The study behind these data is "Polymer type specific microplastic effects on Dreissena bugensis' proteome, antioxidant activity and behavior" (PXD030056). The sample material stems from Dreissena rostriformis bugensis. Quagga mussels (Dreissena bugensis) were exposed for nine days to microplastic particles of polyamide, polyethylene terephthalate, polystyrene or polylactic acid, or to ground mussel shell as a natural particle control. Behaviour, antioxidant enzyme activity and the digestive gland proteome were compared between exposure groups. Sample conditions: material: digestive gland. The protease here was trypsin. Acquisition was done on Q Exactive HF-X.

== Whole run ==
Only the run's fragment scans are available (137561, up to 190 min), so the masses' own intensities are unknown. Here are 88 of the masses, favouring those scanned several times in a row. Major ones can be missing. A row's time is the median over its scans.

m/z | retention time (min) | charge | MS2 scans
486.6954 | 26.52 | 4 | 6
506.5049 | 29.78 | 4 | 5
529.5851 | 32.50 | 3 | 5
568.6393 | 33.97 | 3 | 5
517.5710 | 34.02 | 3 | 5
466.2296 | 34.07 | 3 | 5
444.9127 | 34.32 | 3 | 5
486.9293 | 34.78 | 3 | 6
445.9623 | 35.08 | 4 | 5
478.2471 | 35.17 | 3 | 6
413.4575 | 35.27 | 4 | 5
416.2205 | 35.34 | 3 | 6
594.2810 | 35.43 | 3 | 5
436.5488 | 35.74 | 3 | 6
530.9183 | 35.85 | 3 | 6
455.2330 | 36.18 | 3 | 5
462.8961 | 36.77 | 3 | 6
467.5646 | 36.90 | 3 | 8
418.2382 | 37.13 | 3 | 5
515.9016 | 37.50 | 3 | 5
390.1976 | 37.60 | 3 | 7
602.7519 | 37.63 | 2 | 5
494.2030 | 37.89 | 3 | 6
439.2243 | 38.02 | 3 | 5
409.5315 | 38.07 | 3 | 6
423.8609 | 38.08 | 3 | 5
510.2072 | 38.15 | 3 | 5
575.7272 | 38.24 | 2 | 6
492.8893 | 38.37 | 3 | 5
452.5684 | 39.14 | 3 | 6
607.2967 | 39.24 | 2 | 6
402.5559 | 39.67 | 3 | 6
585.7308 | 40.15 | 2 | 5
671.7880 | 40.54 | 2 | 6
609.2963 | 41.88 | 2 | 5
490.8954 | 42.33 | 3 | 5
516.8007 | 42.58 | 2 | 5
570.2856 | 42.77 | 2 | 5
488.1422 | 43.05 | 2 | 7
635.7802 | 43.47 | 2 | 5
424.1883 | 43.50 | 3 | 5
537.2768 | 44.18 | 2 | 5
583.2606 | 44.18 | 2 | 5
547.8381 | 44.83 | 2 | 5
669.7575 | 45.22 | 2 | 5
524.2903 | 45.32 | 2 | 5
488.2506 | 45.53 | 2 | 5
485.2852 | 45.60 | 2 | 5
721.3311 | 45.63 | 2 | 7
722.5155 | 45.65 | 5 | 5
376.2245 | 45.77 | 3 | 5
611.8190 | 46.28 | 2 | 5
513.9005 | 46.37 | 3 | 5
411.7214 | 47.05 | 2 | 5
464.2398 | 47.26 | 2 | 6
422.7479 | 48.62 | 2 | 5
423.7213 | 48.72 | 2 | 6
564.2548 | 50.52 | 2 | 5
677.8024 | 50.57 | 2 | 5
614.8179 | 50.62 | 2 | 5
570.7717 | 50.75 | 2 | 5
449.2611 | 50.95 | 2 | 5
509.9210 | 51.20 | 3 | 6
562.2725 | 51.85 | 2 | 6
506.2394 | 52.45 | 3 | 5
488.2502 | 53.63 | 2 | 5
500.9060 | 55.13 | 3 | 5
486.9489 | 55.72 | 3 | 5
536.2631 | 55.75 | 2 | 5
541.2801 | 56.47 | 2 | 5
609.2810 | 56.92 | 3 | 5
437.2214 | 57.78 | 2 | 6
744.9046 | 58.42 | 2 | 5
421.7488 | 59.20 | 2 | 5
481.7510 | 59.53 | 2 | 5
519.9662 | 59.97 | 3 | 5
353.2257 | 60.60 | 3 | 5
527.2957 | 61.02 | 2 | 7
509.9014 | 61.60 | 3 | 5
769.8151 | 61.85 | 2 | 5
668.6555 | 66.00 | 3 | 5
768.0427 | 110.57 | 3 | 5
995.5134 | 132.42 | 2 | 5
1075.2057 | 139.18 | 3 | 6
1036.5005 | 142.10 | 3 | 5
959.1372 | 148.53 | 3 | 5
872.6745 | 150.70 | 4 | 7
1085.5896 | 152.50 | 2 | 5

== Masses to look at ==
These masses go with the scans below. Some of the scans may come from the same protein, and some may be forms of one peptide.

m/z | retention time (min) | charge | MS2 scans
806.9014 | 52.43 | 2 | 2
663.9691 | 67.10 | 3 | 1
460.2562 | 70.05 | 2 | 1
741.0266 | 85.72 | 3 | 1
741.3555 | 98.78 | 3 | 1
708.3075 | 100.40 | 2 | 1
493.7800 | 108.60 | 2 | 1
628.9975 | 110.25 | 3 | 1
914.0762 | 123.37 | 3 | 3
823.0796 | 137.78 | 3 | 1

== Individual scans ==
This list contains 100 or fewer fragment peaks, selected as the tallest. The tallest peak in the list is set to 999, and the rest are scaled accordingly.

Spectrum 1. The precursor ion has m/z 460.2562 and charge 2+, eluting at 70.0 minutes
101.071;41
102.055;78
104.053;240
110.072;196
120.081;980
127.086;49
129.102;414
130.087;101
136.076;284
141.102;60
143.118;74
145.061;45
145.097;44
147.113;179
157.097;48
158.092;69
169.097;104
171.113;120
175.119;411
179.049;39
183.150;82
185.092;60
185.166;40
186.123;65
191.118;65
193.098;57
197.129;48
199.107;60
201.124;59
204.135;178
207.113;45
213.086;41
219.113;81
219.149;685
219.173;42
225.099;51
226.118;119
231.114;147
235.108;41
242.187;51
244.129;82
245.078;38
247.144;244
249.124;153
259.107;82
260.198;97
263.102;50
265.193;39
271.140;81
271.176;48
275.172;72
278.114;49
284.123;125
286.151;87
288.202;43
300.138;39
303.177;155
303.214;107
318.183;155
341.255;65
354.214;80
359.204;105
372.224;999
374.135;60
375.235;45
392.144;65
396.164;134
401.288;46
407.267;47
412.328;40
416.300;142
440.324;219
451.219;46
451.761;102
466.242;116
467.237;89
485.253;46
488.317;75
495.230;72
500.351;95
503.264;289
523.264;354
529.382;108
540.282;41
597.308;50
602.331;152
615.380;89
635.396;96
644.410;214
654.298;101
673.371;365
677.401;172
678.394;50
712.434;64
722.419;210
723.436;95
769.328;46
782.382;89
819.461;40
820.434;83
Peak identities:
  147.113 y1 +K
  204.135 y2 +G
  275.172 y3 +A
  372.224 y4 +P
  503.264 y5 +M
  602.331 y6 +V
  673.371 y7 +A
  820.434 y8 +F
  247.144 b2 +VF
  318.183 b3 +A
  129.102 y1-H2O
  130.087 y1-NH3
  186.123 y2-H2O
  354.214 y4-H2O
  219.149 a2
  226.118 int. PAG
  300.138 int. MPA
  104.053 Imm-M
  120.081 Imm-F
Interpretation: VFAVMPAGK
Assignment confidence: 99%
Protein: Poly [ADP-ribose] polymerase (DPMN_097140, A0A9D4R635, Dreissena polymorpha)
Likely co-fragmented peptide: KLVVPADMGYGAR (3+), giving y1 175.119, b2 242.187, y3 303.177, b3 341.255, b4 440.324, y4 466.242, y5 523.264, b7 723.436, y7 769.328

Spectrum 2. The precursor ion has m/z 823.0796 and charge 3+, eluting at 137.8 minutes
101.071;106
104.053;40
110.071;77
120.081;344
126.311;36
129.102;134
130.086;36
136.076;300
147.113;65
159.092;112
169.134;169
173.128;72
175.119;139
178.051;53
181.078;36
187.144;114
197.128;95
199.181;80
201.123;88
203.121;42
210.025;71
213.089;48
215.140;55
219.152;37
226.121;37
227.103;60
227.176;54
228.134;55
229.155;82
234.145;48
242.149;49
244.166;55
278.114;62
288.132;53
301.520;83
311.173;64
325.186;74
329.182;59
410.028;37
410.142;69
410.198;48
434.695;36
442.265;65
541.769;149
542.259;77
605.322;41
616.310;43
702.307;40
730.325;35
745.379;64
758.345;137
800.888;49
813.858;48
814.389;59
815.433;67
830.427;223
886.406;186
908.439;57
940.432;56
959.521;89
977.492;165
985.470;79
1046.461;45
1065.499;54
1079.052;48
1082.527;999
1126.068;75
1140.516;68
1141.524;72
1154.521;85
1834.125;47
Peak identities:
  175.119 y1 +R
  758.345 y6
  886.406 y7 +Q
  985.470 y8 +V
  1082.527 y9 +P
  541.769 y9^2
  201.123 b2 +IS
  329.182 b3 +Q
  442.265 b4 +L
  745.379 b7 +STD
  908.439 b8 +Y
  434.695 y7-H2O^2
  1065.499 y9-NH3
  311.173 b3-H2O
  1140.516 b10-H2O
  173.128 a2
  169.134 int. PV-CO
  197.128 int. PV
  199.181 int. LI-CO
  227.176 int. LI
  228.134 int. VQ
  242.149 int. QL
  325.186 int. PVQ
  616.310 int. PVQGYA
  101.071 Imm-Q
  136.076 Imm-Y
  1141.524 b10-H2O 13C
Interpretation: ISQLSTDYYSLIPVQGYAYER isolated at M+1
Assignment confidence: 99%
Protein: Poly [ADP-ribose] polymerase (DPMN_097140, A0A9D4R635, Dreissena polymorpha)

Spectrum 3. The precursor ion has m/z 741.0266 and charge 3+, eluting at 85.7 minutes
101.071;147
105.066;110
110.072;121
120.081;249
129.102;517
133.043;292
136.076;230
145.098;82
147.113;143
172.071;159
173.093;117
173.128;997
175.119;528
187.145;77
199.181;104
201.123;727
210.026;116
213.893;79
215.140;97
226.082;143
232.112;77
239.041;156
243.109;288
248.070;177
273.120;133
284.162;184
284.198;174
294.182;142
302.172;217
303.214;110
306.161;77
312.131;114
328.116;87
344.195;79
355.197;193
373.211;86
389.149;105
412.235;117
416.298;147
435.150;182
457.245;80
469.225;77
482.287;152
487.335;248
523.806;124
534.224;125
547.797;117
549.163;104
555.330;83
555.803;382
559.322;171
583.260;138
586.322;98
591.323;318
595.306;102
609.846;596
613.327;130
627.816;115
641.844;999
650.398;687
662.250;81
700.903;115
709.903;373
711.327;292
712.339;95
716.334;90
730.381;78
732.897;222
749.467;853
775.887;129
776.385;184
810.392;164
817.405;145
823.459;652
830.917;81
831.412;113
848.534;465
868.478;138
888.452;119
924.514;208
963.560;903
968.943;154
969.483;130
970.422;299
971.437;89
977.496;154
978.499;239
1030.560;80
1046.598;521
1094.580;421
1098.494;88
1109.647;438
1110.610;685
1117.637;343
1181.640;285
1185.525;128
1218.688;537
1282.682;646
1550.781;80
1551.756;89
Peak identities:
  175.119 y1 +R
  482.287 y4 +HAV
  613.327 y5 +M
  823.459 y7 +PI
  412.235 y7^2
  924.514 y8 +T
  1550.781 y14
  775.887 y14^2
  172.071 b2 +NG
  243.109 b3 +A
  355.197 y6-NH3^2
  830.917 y15-H2O^2
  831.412 y15-NH3^2
  226.082 b3-NH3
  312.131 b4-H2O
  101.071 Imm-Q
  110.072 Imm-H
  776.385 y14^2 13C
Interpretation: NGASVNQPDEDGLTPIMHAVR
Assignment confidence: 90%
Protein: Poly [ADP-ribose] polymerase (DPMN_097140, A0A9D4R635, Dreissena polymorpha)
Likely co-fragmented peptide: TVTAM(ox)DVVYALKR (2+), giving b2 201.123, b3 302.172, y2 303.214, b4 373.211, y3 416.298, y4 487.335, y5 650.398, y6 749.467, y7 848.534, y8 963.560, y10 1181.640, y11 1282.682

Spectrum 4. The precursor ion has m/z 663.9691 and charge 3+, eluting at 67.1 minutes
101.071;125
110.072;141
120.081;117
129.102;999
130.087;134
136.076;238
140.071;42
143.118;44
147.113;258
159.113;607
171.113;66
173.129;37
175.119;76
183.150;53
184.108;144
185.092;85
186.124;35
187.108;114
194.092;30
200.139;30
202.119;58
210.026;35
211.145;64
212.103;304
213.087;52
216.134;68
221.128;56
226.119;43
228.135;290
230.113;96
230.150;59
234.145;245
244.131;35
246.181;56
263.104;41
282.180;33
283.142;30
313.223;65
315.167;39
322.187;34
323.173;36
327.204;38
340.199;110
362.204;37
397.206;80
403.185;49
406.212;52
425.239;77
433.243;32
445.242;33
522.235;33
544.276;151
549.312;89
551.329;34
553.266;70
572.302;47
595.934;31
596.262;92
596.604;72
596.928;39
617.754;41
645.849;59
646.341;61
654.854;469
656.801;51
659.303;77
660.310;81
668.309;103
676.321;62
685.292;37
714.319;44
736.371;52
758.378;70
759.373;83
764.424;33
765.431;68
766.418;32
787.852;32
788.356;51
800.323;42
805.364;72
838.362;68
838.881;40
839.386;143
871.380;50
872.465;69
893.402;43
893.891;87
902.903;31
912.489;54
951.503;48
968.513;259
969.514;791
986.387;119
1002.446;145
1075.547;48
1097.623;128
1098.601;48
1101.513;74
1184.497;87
Peak identities:
  147.113 y1 +K
  246.181 y2 +V
  406.212 y3 +C(cam)
  668.309 y5 +DF
  805.364 y6 +H
  403.185 y6^2
  1184.497 y9 +SEY
  656.801 y10^2 +K
  714.319 y11^2 +D
  787.852 y12^2 +F
  838.362 y13^2 +T
  187.108 b2 +SV
  315.167 b3 +Q
  129.102 y1-H2O
  130.087 y1-NH3
  893.402 y14-H2O^2
  893.891 y14-NH3^2
  660.310 b6-H2O
  159.113 a2
  101.071 Imm-Q
  110.072 Imm-H
  120.081 Imm-F
  136.076 Imm-Y
  788.356 y12^2 13C
Interpretation: SVQTFDKSEYHDFC(cam)VK
Assignment confidence: 99%
Protein: Poly [ADP-ribose] polymerase (DPMN_097140, A0A9D4R635, Dreissena polymorpha)
Likely co-fragmented peptide: QTKPLVDFYSK (2+), giving b2 230.113, y2 234.145, y3 397.206, y4 544.276, y5 659.303, y8 968.513

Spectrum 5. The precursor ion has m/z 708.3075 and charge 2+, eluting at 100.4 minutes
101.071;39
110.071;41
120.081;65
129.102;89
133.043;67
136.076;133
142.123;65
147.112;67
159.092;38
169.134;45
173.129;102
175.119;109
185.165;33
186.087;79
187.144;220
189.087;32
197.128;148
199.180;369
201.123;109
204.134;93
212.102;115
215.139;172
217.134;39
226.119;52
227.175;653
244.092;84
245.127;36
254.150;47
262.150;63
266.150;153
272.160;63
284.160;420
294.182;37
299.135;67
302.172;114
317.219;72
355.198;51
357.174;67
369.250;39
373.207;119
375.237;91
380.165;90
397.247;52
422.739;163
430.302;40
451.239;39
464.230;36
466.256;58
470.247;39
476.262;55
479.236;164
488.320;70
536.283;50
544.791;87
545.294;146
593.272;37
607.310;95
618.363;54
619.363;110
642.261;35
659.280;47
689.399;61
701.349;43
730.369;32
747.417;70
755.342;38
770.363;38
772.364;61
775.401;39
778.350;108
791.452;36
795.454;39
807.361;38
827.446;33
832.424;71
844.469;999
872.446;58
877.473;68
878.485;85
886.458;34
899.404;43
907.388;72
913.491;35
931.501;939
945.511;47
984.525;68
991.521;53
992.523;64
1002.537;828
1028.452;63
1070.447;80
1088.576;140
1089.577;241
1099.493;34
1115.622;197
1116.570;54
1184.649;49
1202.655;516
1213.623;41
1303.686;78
Peak identities:
  175.119 y1 +R
  476.262 y4 +PFG
  607.310 y5 +M
  770.363 y6 +Y
  899.404 y7 +E
  1028.452 y8 +E
  1099.493 y9 +A
  186.087 b2 +AN
  120.081 Imm-F
  136.076 Imm-Y
Interpretation: ANMAEEYMPFGR
Assignment confidence: 90%
Protein: Poly [ADP-ribose] polymerase (DPMN_097140, A0A9D4R635, Dreissena polymorpha)
Likely co-fragmented peptide: ITSLASPQMILSR (2+), giving b2 215.139, y2 262.150, b3 302.172, y3 375.237, y4 488.320, y5 619.363, y6 747.417, y7 844.469, y8 931.501, y9 1002.537, y10 1115.622, y11 1202.655

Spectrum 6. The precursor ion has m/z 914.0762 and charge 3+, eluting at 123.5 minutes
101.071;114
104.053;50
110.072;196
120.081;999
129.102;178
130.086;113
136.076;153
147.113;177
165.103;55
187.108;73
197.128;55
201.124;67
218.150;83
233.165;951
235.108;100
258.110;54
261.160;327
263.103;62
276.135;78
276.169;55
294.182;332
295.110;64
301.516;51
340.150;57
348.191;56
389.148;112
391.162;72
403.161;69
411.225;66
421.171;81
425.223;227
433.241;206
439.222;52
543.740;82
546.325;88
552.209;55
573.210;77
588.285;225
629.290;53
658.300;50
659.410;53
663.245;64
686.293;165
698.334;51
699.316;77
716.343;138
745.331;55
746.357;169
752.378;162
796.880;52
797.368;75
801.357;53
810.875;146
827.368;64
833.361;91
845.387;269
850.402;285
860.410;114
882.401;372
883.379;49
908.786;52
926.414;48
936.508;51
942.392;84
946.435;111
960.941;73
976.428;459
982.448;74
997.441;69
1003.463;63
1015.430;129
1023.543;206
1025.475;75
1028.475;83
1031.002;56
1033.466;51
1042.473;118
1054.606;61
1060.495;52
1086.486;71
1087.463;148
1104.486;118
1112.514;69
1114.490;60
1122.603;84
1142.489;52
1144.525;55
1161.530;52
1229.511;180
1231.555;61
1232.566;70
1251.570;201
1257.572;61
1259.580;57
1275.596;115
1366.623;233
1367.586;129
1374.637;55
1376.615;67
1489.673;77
Peak identities:
  147.113 y1 +K
  294.182 y2 +F
  425.223 y3 +M
  588.285 y4 +Y
  716.343 y5 +Q
  845.387 y6 +E
  976.428 y7 +M
  1104.486 y8 +Q
  1251.570 y9 +F
  261.160 b2 +FL
  833.361 b7
  946.435 b8 +L
  1003.463 b9 +G
  1060.495 b10 +G
  1161.530 b11 +T
  1275.596 b12 +N
  1374.637 b13 +V
  1489.673 b14 +D
  129.102 y1-H2O
  130.086 y1-NH3
  276.169 y2-H2O
  699.316 y5-NH3
  827.368 y6-H2O
  1086.486 y8-H2O
  1087.463 y8-NH3
  543.740 y8-H2O^2
  1042.473 b10-H2O
  1257.572 b12-H2O
  629.290 b12-H2O^2
  233.165 a2
  235.108 int. DF-CO
  258.110 int. EQ
  263.103 int. DF
  276.135 int. FQ
  295.110 int. YM
  389.148 int. QME
  391.162 int. DFQ
  403.161 int. EQY-H2O
  421.171 int. EQY
  552.209 int. MEQY
  101.071 Imm-Q
  104.053 Imm-M
  110.072 Imm-H
  120.081 Imm-F
  136.076 Imm-Y
Interpretation: FLAC(cam)STH(ox)LGGTNVDFQMEQYMFK
Assignment confidence: 60%
Protein: Small ribosomal subunit protein uS2 (DPMN_026449, A0A9D4REK5, Dreissena polymorpha), if the peptide is right

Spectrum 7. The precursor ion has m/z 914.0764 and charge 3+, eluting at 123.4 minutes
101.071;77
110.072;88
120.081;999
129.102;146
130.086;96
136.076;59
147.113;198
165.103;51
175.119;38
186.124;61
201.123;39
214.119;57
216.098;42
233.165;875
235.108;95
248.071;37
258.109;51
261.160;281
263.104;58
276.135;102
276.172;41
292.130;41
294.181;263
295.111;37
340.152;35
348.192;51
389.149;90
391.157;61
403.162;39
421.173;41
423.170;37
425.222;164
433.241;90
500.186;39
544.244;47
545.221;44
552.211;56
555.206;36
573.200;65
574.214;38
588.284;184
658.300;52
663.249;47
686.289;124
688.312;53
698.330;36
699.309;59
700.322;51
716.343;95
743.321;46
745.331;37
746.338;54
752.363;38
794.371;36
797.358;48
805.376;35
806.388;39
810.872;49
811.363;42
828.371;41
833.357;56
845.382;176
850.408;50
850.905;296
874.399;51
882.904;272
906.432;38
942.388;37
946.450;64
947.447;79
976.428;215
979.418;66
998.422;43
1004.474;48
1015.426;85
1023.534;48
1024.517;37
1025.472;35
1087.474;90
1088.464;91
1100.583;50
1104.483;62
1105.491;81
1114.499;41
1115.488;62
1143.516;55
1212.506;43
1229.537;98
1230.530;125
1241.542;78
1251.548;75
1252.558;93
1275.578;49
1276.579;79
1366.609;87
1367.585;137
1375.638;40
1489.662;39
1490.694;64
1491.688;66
Peak identities:
  147.113 y1 +K
  294.181 y2 +F
  425.222 y3 +M
  588.284 y4 +Y
  716.343 y5 +Q
  845.382 y6 +E
  976.428 y7 +M
  1104.483 y8 +Q
  1251.548 y9 +F
  261.160 b2 +FL
  833.357 b7
  946.450 b8 +L
  1275.578 b12
  1489.662 b14 +VD
  745.331 b14^2
  882.904 b16^2 +FQ
  129.102 y1-H2O
  130.086 y1-NH3
  276.172 y2-H2O
  699.309 y5-NH3
  1143.516 b11-H2O
  874.399 b16-NH3^2
  233.165 a2
  186.124 int. NV-CO
  214.119 int. NV
  216.098 int. TN
  235.108 int. DF-CO
  248.071 int. C(cam)S
  258.109 int. EQ
  263.104 int. DF
  276.135 int. FQ
  292.130 int. QY
  295.111 int. YM
  389.149 int. QME
  403.162 int. EQY-H2O
  421.173 int. EQY
  423.170 int. QYM
  552.211 int. MEQY
  101.071 Imm-Q
  110.072 Imm-H
  120.081 Imm-F
  136.076 Imm-Y
  1105.491 y8 13C
  1252.558 y9 13C
Interpretation: FLAC(cam)STH(ox)LGGTNVDFQMEQYMFK
Assignment confidence: 55%
Protein: Small ribosomal subunit protein uS2 (DPMN_026449, A0A9D4REK5, Dreissena polymorpha), if the peptide is right

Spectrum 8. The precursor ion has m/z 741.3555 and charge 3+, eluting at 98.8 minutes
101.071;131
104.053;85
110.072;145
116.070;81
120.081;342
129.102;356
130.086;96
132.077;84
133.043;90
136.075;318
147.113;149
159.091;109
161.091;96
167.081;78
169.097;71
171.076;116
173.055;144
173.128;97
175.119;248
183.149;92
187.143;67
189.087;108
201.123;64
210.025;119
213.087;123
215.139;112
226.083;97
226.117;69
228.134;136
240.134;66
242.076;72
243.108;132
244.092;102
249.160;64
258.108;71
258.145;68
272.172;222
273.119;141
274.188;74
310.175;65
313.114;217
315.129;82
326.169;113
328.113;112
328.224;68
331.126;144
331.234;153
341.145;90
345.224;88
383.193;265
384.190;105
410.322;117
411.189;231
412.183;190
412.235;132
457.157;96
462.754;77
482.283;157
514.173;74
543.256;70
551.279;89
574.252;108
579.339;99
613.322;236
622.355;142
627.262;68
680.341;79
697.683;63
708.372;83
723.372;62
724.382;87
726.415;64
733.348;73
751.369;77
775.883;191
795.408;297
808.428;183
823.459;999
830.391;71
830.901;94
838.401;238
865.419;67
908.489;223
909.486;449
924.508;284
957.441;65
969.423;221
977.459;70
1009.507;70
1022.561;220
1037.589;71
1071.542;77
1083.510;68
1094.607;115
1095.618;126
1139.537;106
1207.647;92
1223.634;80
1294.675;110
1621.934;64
Compared with scan 3, this peptide measures about 0.99 Da heavier. The peaks in common include that scan's y1, y4, y5, y7, y7^2, y8 and y14^2. Shifted by that mass: that scan's b2 to 173.055, b3 to 244.092.
Peak identities:
  175.119 y1 +R
  274.188 y2 +V
  345.224 y3 +A
  482.283 y4 +H
  613.322 y5 +M
  726.415 y6 +I
  823.459 y7 +P
  412.235 y7^2
  924.508 y8 +T
  462.754 y8^2
  1037.589 y9 +L
  1094.607 y10 +G
  775.883 y14^2
  173.055 b2 +N(deam)G
  244.092 b3 +A
  331.126 b4 +S
  830.901 y15-H2O^2
  226.083 b3-H2O
  313.114 b4-H2O
  412.183 b5-H2O
  240.134 int. ASV-H2O
  258.145 int. ASV
  341.145 int. QPD
  457.157 int. PDED
  514.173 int. PDEDG
  627.262 int. PDEDGL
  101.071 Imm-Q
  104.053 Imm-M
  110.072 Imm-H
  1095.618 y10 13C
Interpretation: N(deam)GASVNQPDEDGLTPIMHAVR
Assignment confidence: 98%
Protein: Poly [ADP-ribose] polymerase (DPMN_097140, A0A9D4R635, Dreissena polymorpha)

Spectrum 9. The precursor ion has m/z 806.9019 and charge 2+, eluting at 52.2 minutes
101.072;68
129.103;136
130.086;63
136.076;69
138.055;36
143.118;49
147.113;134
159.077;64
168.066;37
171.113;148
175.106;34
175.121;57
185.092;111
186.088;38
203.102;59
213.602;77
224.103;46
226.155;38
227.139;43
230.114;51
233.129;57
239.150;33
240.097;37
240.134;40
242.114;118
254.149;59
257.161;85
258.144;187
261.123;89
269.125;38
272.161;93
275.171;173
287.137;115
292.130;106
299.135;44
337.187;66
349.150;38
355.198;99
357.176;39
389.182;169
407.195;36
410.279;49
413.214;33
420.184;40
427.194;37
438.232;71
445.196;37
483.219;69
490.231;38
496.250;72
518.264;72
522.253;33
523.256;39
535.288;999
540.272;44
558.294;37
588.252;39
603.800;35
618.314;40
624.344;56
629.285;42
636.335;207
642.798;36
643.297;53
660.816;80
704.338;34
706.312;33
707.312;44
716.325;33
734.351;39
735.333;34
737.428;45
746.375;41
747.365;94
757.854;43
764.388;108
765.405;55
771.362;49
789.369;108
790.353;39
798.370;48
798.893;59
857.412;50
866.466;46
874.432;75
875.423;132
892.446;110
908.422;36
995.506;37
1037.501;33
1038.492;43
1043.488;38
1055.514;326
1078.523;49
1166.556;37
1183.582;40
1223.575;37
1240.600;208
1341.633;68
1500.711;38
Peak identities:
  147.113 y1 +K
  275.171 y2 +Q
  438.232 y3 +Y
  535.288 y4 +P
  636.335 y5 +T
  764.388 y6 +Q
  892.446 y7 +Q
  1055.514 y8 +Y
  1183.582 y9 +Q
  1240.600 y10 +G
  1341.633 y11 +T
  171.113 b2 +IG
  272.161 b3 +T
  558.294 b6 +TGQ
  1078.523 b10
  129.103 y1-H2O
  130.086 y1-NH3
  257.161 y2-H2O
  258.144 y2-NH3
  518.264 y4-NH3
  618.314 y5-H2O
  746.375 y6-H2O
  747.365 y6-NH3
  874.432 y7-H2O
  875.423 y7-NH3
  1037.501 y8-H2O
  1038.492 y8-NH3
  1166.556 y9-NH3
  1223.575 y10-NH3
  254.149 b3-H2O
  355.198 b4-H2O
  540.272 b6-H2O
  704.338 b7-NH3
  143.118 a2
  159.077 int. GT
  185.092 int. TT-H2O
  186.088 int. GQ
  203.102 int. TT
  230.114 int. QT
  233.129 int. PY-CO
  261.123 int. PY
  269.125 int. TGQ-H2O
  287.137 int. TGQ
  292.130 int. QY
  349.150 int. GQY
  389.182 int. PYQ
  490.231 int. QTPY
  101.072 Imm-Q
  136.076 Imm-Y
Interpretation: IGTTGQYQQTPYQK
Assignment confidence: 99%
Protein: Poly [ADP-ribose] polymerase (DPMN_097140, A0A9D4R635, Dreissena polymorpha)

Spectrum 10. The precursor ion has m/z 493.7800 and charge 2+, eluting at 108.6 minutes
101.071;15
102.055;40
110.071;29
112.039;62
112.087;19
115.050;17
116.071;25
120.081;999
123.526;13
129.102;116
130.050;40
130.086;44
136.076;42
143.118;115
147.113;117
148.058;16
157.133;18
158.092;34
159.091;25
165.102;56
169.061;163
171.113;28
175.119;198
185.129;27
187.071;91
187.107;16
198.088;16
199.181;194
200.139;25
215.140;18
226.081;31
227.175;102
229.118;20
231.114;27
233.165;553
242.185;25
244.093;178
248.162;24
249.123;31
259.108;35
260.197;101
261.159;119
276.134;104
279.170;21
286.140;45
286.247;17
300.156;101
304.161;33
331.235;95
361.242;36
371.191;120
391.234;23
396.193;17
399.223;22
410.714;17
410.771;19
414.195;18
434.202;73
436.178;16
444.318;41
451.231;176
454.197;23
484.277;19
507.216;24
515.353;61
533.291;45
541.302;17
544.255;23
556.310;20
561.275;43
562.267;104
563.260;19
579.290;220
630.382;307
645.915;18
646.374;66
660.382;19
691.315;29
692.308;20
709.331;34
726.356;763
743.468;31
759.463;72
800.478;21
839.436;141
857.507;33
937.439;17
Peak identities:
  147.113 y1 +K
  260.197 y2 +L
  331.235 y3 +A
  444.318 y4 +L
  515.353 y5 +A
  630.382 y6 +D
  743.468 y7 +I
  857.507 y9 +GG
  130.050 b1 +(ac)-S
  187.071 b2 +G
  244.093 b3 +G
  129.102 y1-H2O
  130.086 y1-NH3
  242.185 y2-H2O
  169.061 b2-H2O
  226.081 b3-H2O
  454.197 b5-H2O
  102.055 a1
  286.140 int. GID
  300.156 int. IDA
  371.191 int. DALA
Interpretation: (ac)-SGGIDALALK
Assignment confidence: 99%
Protein: Small ribosomal subunit protein uS2 (DPMN_026449, A0A9D4REK5, Dreissena polymorpha)

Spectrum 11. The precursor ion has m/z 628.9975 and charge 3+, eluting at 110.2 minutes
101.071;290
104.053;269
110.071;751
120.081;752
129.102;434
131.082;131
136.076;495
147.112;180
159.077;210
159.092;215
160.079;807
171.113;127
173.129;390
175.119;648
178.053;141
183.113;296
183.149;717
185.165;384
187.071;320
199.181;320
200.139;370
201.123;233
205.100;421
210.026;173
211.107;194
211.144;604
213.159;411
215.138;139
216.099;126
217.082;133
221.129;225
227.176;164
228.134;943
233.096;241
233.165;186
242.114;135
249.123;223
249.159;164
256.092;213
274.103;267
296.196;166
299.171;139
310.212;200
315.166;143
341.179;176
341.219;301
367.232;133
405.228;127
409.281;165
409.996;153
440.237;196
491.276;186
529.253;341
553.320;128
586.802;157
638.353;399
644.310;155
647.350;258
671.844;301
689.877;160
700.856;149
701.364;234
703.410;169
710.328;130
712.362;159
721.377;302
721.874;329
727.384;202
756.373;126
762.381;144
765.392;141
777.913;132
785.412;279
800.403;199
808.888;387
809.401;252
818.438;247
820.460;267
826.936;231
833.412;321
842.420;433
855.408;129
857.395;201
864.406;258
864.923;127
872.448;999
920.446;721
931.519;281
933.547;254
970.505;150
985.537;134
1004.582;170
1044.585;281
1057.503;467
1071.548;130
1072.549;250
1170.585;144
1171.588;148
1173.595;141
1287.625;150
Peak identities:
  175.119 y1 +R
  405.228 y3 +MV
  647.350 y5 +LE
  762.381 y6 +D
  833.412 y7 +A
  920.446 y8 +S
  1057.503 y9 +H
  529.253 y9^2
  1170.585 y10 +L
  671.844 y12^2 +AT
  721.377 y13^2 +V
  777.913 y14^2 +L
  233.096 b2 +MT
  712.362 y13-H2O^2
  205.100 a2
  256.092 int. SAD-H2O
  274.103 int. SAD
  310.212 int. PLV
  104.053 Imm-M
  110.071 Imm-H
  721.874 y13^2 13C
  1171.588 y10 13C
Interpretation: MTPLVATLHSADLEMVR isolated at M+1
Assignment confidence: 99%
Protein: Poly [ADP-ribose] polymerase (DPMN_097140, A0A9D4R635, Dreissena polymorpha)

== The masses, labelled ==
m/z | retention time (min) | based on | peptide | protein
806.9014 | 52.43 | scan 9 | IGTTGQYQQTPYQK | Poly [ADP-ribose] polymerase (A0A9D4R635)
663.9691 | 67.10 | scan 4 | SVQTFDKSEYHDFC(cam)VK | Poly [ADP-ribose] polymerase (A0A9D4R635)
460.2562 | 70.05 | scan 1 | VFAVMPAGK | Poly [ADP-ribose] polymerase (A0A9D4R635)
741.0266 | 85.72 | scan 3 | NGASVNQPDEDGLTPIMHAVR | Poly [ADP-ribose] polymerase (A0A9D4R635)
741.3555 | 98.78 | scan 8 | N(deam)GASVNQPDEDGLTPIMHAVR | Poly [ADP-ribose] polymerase (A0A9D4R635)
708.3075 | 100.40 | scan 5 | ANMAEEYMPFGR | Poly [ADP-ribose] polymerase (A0A9D4R635)
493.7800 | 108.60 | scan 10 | (ac)-SGGIDALALK | Small ribosomal subunit protein uS2 (A0A9D4REK5)
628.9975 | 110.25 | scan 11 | MTPLVATLHSADLEMVR isolated at M+1 | Poly [ADP-ribose] polymerase (A0A9D4R635)
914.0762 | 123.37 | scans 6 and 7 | FLAC(cam)STH(ox)LGGTNVDFQMEQYMFK (uncertain) | Small ribosomal subunit protein uS2 (A0A9D4REK5), if the peptide is right
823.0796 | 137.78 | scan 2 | ISQLSTDYYSLIPVQGYAYER isolated at M+1 | Poly [ADP-ribose] polymerase (A0A9D4R635)

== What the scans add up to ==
- Scans 1, 2, 3, 4, 5, 8, 9 and 11: 7 peptides of Poly [ADP-ribose] polymerase (DPMN_097140, A0A9D4R635, Dreissena polymorpha). These scans cover residues 87-103, 108-128, 166-174, 475-488, 572-583 and 611-647 of its 903 residues.